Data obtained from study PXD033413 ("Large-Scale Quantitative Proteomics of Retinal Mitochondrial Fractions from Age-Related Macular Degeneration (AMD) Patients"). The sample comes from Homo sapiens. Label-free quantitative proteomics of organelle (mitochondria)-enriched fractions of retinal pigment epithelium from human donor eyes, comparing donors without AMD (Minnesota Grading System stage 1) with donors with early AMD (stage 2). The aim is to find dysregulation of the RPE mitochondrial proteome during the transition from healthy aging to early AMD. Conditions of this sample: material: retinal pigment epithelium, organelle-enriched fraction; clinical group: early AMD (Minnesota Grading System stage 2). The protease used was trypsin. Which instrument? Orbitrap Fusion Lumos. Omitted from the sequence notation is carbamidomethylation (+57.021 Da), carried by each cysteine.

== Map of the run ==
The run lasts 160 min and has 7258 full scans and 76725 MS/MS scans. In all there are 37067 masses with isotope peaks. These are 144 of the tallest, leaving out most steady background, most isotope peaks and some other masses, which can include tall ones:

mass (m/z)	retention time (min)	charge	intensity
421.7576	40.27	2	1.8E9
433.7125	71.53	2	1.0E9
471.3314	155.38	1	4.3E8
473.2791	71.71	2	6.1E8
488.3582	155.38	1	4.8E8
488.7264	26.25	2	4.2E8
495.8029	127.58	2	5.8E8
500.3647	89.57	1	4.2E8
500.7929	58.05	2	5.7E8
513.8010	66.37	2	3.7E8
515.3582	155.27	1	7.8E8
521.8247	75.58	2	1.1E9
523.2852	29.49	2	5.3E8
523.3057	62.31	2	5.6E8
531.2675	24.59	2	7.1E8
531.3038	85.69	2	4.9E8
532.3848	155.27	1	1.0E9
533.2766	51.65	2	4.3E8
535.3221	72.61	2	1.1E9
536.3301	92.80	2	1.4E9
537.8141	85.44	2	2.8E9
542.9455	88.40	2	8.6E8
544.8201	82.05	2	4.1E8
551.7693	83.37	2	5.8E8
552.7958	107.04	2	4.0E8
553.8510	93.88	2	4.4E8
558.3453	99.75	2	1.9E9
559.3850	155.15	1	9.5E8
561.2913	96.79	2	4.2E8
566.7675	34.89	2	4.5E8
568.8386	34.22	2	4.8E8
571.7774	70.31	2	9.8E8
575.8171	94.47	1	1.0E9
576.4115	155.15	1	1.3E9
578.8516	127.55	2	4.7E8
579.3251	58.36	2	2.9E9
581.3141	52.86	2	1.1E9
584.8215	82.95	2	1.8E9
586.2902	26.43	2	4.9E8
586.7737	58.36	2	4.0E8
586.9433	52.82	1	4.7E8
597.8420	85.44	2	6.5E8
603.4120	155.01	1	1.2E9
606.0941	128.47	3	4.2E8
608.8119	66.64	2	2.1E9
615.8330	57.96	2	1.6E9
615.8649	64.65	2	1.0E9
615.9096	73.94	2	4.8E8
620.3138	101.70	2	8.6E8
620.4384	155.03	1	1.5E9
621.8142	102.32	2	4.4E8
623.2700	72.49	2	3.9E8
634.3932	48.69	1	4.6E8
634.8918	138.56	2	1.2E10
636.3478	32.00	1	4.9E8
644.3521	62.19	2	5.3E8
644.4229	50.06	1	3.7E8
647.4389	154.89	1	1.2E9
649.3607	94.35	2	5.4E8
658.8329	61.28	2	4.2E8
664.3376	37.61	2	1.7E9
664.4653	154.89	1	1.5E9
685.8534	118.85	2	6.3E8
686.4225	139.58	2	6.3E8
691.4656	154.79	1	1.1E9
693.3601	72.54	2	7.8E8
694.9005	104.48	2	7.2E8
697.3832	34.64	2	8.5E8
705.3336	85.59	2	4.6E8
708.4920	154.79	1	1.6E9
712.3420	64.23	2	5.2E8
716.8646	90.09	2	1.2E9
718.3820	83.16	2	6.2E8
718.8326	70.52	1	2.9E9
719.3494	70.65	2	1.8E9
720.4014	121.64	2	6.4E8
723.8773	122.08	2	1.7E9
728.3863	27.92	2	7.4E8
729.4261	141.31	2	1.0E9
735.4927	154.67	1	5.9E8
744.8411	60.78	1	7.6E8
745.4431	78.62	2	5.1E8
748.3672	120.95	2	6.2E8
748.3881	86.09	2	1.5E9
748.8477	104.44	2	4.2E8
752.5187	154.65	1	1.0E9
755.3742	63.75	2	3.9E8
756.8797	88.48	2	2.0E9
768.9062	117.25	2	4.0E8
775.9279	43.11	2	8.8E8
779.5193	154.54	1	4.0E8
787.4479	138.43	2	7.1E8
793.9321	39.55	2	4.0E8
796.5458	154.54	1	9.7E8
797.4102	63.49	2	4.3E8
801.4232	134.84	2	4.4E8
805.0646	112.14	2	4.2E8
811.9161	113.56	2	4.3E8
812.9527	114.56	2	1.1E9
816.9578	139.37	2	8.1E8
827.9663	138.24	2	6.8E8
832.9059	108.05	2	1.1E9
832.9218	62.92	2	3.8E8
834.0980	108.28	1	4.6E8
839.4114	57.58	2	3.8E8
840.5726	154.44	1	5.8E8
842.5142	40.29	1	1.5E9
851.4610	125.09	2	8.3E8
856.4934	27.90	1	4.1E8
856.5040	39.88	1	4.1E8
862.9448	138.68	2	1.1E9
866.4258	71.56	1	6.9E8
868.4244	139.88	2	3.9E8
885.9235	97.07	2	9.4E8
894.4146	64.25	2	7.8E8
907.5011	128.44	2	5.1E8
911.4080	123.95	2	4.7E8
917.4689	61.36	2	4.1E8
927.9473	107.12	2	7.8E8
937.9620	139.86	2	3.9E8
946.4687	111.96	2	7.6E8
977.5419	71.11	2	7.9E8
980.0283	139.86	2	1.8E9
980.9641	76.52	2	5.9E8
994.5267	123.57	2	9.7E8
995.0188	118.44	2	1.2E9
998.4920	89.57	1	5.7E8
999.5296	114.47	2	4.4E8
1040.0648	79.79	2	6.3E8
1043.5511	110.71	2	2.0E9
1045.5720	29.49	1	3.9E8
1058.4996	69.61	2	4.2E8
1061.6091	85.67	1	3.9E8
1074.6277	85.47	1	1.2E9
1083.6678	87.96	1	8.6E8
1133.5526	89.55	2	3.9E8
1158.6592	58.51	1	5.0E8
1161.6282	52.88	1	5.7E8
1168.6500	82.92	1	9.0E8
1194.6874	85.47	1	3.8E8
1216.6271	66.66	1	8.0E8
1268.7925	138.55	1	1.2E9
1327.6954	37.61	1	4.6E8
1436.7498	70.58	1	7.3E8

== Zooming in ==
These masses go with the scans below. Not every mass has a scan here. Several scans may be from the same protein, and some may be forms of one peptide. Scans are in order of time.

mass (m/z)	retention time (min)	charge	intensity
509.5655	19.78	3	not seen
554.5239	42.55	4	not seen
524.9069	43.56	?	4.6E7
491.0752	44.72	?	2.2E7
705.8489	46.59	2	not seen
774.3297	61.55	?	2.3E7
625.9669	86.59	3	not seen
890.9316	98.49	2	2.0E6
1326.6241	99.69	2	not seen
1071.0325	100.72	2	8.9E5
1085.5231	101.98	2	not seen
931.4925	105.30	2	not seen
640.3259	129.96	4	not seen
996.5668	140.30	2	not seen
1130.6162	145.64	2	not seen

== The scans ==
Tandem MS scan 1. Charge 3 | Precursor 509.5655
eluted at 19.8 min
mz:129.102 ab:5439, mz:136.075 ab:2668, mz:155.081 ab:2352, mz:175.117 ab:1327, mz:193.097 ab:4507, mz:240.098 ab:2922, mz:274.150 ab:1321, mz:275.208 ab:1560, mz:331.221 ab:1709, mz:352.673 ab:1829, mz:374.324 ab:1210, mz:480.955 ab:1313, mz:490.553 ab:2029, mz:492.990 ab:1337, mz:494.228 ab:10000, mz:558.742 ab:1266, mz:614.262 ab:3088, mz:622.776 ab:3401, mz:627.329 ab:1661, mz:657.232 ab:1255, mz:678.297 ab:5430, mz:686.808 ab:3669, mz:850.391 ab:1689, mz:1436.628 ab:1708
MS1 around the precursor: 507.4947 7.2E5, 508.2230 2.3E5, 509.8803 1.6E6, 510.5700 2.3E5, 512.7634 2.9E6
Marked peaks:
- 175.117: y1 +R
- 331.221: y2 +R
- 352.673: y5++ +DEE
- 494.228: y8++ +PGE
- 558.742: y9++ +E
- 622.776: y10++ +Q
- 686.808: y11++ +Q
- 155.081: b2 +GP
- 614.262: y10-NH3++
- 678.297: y11-NH3++
- 657.232: int(PGEDEE)
Interpretation: GPQQEPGEDEERR, probability 99%

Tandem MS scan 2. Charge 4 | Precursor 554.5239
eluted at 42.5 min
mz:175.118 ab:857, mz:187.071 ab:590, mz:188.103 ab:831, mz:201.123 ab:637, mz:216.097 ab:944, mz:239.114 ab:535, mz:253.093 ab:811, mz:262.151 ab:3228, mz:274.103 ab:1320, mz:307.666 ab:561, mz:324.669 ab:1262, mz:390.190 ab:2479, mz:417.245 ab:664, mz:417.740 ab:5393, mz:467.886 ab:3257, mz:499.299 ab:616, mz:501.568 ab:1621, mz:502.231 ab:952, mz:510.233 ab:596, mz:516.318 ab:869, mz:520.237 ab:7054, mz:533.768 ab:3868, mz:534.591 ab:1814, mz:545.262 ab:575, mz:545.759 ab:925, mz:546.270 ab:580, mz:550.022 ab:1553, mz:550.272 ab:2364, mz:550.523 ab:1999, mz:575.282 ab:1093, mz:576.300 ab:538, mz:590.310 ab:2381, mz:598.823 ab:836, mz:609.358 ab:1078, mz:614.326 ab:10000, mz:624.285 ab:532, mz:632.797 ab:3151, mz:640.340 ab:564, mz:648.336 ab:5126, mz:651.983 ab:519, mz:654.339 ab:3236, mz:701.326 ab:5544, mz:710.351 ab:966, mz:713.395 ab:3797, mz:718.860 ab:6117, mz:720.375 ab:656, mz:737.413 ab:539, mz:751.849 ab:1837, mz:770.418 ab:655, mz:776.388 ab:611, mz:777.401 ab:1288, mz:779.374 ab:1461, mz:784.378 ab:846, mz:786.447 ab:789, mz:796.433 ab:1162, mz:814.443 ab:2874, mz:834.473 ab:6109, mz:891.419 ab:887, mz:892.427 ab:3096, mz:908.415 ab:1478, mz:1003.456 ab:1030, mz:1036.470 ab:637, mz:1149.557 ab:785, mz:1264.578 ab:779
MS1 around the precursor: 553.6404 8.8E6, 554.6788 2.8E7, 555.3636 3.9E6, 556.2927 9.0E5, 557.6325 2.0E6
Marked peaks:
- 175.118: y1 +R
- 262.151: y2 +S
- 520.237: y4 +EE
- 648.336: y5 +K
- 324.669: y5++
- 779.374: y6 +M
- 390.190: y6++
- 908.415: y7 +E
- 1036.470: y8 +Q
- 1149.557: y9 +L
- 575.282: y9++
- 1264.578: y10 +D
- 632.797: y10++
- 701.326: y11++ +H
- 467.886: y11+++
- 751.849: y12++ +T
- 501.568: y12+++
- 534.591: y13+++ +V
- 499.299: b5
- 614.326: b6 +D
- 307.666: b6++
- 713.395: b7 +V
- 814.443: b8 +T
- 533.768: b10++ +HD
- 590.310: b11++ +L
- 654.339: b12++ +Q
- 718.860: b13++ +E
- 784.378: b14++ +M
- 651.983: b17+++ +KEE
- 624.285: y10-NH3++
- 796.433: b8-H2O
- 710.351: b13-NH3++
- 786.447: a8
- 550.022: parent-H2O++++
- 550.272: parent-NH3++++
- 187.071: int(AD)
- 201.123: int(VT)
- 239.114: int(TH)
- 253.093: int(HD)
- 502.231: int(LQEM)
- 550.523: parent-NH3++++ M+1
Interpretation: LRGTADVTHDLQEMKEESR, probability 99%

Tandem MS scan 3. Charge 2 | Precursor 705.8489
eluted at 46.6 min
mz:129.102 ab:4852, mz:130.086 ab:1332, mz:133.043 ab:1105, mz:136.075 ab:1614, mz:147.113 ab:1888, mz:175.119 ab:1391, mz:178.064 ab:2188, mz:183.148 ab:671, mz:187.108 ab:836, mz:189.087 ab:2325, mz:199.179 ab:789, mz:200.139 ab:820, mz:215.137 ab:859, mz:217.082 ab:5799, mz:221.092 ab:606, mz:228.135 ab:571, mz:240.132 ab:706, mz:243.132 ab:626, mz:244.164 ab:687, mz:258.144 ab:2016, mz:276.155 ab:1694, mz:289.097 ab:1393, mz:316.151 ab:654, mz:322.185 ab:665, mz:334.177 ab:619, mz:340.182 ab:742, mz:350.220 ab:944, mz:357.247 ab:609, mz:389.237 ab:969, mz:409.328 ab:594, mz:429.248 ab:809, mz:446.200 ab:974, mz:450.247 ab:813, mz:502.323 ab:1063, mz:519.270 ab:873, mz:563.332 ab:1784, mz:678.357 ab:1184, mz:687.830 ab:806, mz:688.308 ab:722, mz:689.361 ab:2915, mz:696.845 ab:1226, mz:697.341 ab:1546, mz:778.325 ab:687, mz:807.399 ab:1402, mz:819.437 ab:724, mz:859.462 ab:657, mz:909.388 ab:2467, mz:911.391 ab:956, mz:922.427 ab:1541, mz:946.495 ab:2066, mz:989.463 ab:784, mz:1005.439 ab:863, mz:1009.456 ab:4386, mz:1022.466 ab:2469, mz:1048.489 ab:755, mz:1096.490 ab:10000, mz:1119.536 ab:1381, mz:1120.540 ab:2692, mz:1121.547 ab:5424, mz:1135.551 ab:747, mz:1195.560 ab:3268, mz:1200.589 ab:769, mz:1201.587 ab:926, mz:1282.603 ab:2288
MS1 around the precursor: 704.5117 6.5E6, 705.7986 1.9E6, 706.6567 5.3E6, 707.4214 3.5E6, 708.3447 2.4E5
Marked peaks:
- 147.113: y1 +K
- 276.155: y2 +E
- 389.237: y3 +I
- 502.323: y4 +L
- 819.437: y7 +DAM
- 1048.489: y9 +ND
- 1195.560: y10 +F
- 1282.603: y11 +S
- 778.325: b7
- 909.388: b8 +M
- 1022.466: b9 +L
- 1135.551: b10 +I
- 129.102: y1-H2O
- 130.086: y1-NH3
- 258.144: y2-H2O
- 1005.439: b9-NH3
- 696.845: parent-H2O++
- 697.341: parent-NH3++
Interpretation: KSFNDDAMLIEK, probability 99%

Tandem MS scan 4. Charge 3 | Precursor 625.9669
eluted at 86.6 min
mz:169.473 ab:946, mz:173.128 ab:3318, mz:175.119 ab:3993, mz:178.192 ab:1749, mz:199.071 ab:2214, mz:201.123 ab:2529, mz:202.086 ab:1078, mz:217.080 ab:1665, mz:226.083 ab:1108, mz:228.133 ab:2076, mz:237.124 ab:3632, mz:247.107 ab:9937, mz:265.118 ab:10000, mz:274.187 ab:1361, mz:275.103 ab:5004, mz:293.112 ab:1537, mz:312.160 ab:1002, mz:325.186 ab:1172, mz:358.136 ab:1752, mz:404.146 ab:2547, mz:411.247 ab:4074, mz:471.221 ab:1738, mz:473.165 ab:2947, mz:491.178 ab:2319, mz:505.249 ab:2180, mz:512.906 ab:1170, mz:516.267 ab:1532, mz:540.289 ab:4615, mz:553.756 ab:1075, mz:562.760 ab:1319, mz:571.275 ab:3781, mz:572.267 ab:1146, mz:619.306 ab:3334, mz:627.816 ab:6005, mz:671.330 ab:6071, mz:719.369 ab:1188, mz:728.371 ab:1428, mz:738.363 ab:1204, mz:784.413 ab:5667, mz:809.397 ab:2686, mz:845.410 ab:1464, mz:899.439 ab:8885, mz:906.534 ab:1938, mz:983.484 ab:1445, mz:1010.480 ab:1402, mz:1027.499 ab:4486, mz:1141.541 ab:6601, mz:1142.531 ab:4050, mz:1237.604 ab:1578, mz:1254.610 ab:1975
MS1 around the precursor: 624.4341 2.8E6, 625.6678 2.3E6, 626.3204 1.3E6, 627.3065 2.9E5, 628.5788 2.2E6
Marked peaks:
- 175.119: y1 +R
- 274.187: y2 +V
- 411.247: y3 +H
- 540.289: y4 +E
- 671.330: y5 +M
- 784.413: y6 +L
- 899.439: y7 +D
- 1027.499: y8 +Q
- 1141.541: y9 +N
- 571.275: y9++
- 627.816: y10++ +L
- 293.112: b2 +EY
- 1010.480: y8-NH3
- 505.249: y8-H2O++
- 562.760: y9-NH3++
- 1237.604: y10-NH3
- 619.306: y10-NH3++
- 275.103: b2-H2O
- 404.146: b3-H2O
- 491.178: b4-H2O
- 265.118: a2
- 173.128: int(SI-CO)
- 199.071: int(ES-H2O)
- 201.123: int(SI)
- 217.080: int(ES)
- 228.133: int(LN)
- 358.136: int(NQD)
- 471.221: int(LNQD)
Interpretation: EYESILNQDLMEHVR, probability 99%

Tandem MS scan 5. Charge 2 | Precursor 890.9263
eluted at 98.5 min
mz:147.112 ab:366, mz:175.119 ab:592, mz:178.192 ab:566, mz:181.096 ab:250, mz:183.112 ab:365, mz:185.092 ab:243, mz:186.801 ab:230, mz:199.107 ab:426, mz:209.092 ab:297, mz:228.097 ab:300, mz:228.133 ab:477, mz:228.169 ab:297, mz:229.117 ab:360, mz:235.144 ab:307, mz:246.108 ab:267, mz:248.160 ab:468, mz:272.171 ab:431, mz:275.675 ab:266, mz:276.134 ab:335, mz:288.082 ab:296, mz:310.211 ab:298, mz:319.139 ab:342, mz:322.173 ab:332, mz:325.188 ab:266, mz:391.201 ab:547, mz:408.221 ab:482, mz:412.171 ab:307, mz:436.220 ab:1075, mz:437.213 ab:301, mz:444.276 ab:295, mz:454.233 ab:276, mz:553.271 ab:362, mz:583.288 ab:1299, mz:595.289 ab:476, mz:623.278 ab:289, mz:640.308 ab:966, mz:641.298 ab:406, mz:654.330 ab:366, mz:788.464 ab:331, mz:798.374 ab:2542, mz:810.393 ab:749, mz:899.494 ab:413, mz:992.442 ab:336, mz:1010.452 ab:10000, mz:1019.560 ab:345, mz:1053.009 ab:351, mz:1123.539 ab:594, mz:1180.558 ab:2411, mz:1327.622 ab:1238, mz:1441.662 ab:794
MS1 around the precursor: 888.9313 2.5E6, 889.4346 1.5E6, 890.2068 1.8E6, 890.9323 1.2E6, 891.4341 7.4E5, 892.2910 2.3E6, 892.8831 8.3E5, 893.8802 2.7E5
Marked peaks:
- 175.119: y1 +R
- 553.271: y5
- 798.374: y8 +GST
- 1010.452: y10 +PD
- 1123.539: y11 +I
- 1180.558: y12 +G
- 1327.622: y13 +F
- 1441.662: y14 +N
- 454.233: b4
- 992.442: y10-H2O
- 209.092: b2-H2O
- 322.173: b3-H2O
- 436.220: b4-H2O
- 583.288: b5-H2O
- 640.308: b6-H2O
- 641.298: b6-NH3
- 199.107: a2
- 228.097: int(GST-H2O)
- 228.133: int(LN)
- 246.108: int(GST)
- 319.139: int(NFG)
- 325.188: int(PLN)
Interpretation: EPLNFGIPDGSTGFSSR, probability 99%

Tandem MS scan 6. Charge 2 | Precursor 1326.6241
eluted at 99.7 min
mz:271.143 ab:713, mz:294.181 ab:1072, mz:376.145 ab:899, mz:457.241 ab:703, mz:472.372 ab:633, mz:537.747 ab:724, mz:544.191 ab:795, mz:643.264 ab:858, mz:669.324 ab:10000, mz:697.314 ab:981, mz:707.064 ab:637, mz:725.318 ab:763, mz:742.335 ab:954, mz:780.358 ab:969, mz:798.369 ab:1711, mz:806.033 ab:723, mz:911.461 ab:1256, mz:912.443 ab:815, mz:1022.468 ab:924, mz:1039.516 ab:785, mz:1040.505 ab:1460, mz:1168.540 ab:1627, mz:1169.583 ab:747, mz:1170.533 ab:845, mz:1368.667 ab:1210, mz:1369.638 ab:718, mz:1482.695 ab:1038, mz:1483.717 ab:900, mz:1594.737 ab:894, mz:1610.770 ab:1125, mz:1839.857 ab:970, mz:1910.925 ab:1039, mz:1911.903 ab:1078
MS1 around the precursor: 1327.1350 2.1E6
Marked peaks:
- 294.181: y2 +FK
- 457.241: y3 +Y
- 669.324: y5 +PD
- 798.369: y6 +E
- 911.461: y7 +L
- 1039.516: y8 +Q
- 1168.540: y9 +E
- 1368.667: y11 +SL
- 1482.695: y12 +N
- 1610.770: y13 +Q
- 1839.857: y15 +TQ
- 1910.925: y16 +A
- 643.264: b7
- 742.335: b8 +V
- 1170.533: b12
- 780.358: y6-H2O
- 1022.468: y8-NH3
- 725.318: b8-NH3
Interpretation: IEGGN[Deamidated]GNVATQQNSLEQLEPDYFK, probability 80% or IEGGNGN[Deamidated]VATQQNSLEQLEPDYFK, probability 10%
Too few site-determining ions to place the modification firmly.

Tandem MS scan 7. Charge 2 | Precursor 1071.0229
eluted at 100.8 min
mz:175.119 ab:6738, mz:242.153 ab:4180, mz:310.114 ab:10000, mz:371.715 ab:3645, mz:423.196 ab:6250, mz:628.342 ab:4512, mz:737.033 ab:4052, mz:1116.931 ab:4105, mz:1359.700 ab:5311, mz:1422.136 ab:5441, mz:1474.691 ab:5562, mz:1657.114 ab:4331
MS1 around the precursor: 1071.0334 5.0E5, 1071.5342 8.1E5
Marked peaks:
- 175.119: y1 +R
- 628.342: y6
- 1359.700: y13
- 310.114: b3 +DGH
- 423.196: b4 +L
Interpretation: DGHLLMDGGYINNLPADVAR, probability 90%

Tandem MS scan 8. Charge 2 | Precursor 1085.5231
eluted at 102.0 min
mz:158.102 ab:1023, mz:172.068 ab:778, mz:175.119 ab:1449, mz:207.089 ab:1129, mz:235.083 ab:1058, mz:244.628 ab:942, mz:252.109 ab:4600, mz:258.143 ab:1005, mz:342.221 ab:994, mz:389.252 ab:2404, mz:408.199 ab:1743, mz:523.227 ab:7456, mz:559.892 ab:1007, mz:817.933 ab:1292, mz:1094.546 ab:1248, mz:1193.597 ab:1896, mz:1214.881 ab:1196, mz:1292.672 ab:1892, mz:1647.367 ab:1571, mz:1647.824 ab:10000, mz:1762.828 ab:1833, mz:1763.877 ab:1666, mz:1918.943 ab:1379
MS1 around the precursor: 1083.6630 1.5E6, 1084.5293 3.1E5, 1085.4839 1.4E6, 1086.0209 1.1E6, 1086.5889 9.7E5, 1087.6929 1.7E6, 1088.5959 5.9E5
Marked peaks:
- 175.119: y1 +R
- 389.252: y3 +TI
- 1094.546: y9
- 1193.597: y10 +V
- 1292.672: y11 +V
- 1647.824: y14 +PEE
- 1762.828: y15 +D
- 1918.943: y17 +GV
- 252.109: b2 +HN
- 408.199: b4 +GV
- 523.227: b5 +D
- 235.083: b2-NH3
Interpretation: HNGVDPEEVVEQYGIDTIR, probability 90%

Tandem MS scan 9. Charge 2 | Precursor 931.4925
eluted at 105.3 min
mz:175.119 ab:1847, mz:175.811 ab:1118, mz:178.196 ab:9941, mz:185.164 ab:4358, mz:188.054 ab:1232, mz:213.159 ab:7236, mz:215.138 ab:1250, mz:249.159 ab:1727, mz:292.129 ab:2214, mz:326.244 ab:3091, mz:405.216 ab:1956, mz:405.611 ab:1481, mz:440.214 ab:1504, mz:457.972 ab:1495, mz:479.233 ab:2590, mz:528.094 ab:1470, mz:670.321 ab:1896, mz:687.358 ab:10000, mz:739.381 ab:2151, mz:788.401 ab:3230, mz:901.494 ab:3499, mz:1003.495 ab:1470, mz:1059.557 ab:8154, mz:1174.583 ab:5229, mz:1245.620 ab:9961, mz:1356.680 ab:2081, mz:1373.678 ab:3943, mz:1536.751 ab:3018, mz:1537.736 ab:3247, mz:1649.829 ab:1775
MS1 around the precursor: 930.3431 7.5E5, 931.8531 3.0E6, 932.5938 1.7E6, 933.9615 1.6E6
Marked peaks:
- 175.119: y1 +R
- 687.358: y5
- 788.401: y6 +T
- 901.494: y7 +L
- 1059.557: y9 +GT
- 1174.583: y10 +D
- 1245.620: y11 +A
- 1373.678: y12 +Q
- 1536.751: y13 +Y
- 1649.829: y14 +L
- 213.159: b2 +IV
- 326.244: b3 +L
- 185.164: a2
- 215.138: int(TL)
- 292.129: int(YQ)
- 405.216: int(LYQ)
Interpretation: IVLYQADGTLTPWTQR, probability 99%

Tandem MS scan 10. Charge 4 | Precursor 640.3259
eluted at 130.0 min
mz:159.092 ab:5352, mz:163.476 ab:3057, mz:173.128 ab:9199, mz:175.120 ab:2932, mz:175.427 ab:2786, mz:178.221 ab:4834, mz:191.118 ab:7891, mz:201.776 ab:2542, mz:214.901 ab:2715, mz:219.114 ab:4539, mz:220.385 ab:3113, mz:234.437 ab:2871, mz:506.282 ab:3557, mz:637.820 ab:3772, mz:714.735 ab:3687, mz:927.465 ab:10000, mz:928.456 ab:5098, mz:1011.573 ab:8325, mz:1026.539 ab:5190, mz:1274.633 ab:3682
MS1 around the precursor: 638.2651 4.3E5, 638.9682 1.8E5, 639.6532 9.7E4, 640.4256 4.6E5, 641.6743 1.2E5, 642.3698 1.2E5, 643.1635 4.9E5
Marked peaks: -
Interpretation: not identified

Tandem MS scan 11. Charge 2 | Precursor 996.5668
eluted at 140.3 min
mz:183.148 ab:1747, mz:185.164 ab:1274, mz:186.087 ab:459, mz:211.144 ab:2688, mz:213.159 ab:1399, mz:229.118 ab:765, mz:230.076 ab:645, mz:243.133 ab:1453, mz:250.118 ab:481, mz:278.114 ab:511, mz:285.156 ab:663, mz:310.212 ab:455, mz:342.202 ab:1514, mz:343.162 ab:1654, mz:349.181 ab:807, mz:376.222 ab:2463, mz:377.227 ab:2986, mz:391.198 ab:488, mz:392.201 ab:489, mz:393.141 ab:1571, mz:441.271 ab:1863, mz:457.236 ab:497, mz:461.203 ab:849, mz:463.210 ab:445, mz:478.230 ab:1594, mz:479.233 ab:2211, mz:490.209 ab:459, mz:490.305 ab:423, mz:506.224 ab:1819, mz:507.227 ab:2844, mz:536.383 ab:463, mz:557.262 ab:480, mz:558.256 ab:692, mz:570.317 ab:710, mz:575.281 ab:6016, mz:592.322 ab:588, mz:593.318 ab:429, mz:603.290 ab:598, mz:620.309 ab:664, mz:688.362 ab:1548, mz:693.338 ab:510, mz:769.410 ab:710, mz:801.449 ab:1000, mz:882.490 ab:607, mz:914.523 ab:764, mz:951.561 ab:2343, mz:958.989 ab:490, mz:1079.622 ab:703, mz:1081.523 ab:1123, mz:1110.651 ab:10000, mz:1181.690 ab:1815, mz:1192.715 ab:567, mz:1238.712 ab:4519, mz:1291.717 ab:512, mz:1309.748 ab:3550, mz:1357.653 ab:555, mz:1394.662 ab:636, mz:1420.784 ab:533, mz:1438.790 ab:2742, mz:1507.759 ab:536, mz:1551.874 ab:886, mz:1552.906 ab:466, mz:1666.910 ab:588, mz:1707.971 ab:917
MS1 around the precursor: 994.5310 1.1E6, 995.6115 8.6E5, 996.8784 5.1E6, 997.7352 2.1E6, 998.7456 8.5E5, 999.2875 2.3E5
Marked peaks:
- 349.181: y3 +SSR
- 478.230: y4 +E
- 575.281: y5 +P
- 688.362: y6 +I
- 801.449: y7 +L
- 914.523: y8 +L
- 1110.651: y10 +PV
- 1181.690: y11 +A
- 1238.712: y12 +G
- 1309.748: y13 +A
- 1438.790: y14 +E
- 1551.874: y15 +I
- 1666.910: y16 +D
- 213.159: b2 +VL
- 441.271: b4 +LD
- 882.490: b9
- 461.203: y4-NH3
- 557.262: y5-H2O
- 558.256: y5-NH3
- 1420.784: y14-H2O
- 185.164: a2
- 183.148: int(IP-CO)
- 211.144: int(IP)
- 229.118: int(LD)
- 310.212: int(PVL)
- 342.202: int(LLD)
- 536.383: int(PVLLI)
Interpretation: VLLDIEAGAPVLLIPESSR, probability 99%
Probably co-isolated: ELLELEALSMAVESTGTAK (2+, m/z 996.51): b2 243.133, y4 376.222, y7 693.338, y11 1081.523, y15 1507.759

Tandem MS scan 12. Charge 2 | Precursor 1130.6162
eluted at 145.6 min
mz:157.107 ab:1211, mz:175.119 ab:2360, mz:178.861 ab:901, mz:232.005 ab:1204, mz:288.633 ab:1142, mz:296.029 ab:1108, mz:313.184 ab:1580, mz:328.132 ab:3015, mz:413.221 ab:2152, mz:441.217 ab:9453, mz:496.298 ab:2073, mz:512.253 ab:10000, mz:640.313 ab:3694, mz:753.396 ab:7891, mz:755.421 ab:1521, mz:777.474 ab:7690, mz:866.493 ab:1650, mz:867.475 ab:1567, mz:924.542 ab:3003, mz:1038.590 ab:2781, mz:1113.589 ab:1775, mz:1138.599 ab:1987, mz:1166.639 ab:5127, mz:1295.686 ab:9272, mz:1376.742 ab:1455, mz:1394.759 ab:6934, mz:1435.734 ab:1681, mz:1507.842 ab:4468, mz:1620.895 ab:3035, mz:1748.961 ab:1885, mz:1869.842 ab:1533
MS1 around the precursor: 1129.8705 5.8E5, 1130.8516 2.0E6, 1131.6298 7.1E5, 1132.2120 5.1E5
Marked peaks: -
Interpretation: not identified

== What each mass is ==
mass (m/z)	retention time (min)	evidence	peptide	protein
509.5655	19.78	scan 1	GPQQEPGEDEERR	CLIC6
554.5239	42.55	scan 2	LRGTADVTHDLQEMKEESR	SLC2A1
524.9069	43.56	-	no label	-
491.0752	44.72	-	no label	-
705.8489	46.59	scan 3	KSFNDDAMLIEK	MCCC1
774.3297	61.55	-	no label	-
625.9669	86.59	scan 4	EYESILNQDLMEHVR	MCF2L
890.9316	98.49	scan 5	EPLNFGIPDGSTGFSSR	EBAG9
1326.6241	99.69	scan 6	IEGGN[Deamidated]GNVATQQNSLEQLEPDYFK (site uncertain)	EBAG9
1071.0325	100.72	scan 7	DGHLLMDGGYINNLPADVAR	PNPLA7
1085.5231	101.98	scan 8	HNGVDPEEVVEQYGIDTIR	LARS2
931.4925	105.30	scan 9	IVLYQADGTLTPWTQR	PNPLA7
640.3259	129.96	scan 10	no label	-
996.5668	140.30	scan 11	VLLDIEAGAPVLLIPESSR	VPS13D
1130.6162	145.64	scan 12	no label	-

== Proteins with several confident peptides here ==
- Scans 5 and 6: 2 peptides of Receptor-binding cancer antigen expressed on SiSo cells (EBAG9, O00559). These scans cover residues 73-96 and 114-130 of its 213 residues.
- Scans 7 and 9: 2 peptides of Patatin-like phospholipase domain-containing protein 7 (PNPLA7, Q6ZV29). These scans cover residues 798-813 and 1075-1094 of its 1317 residues.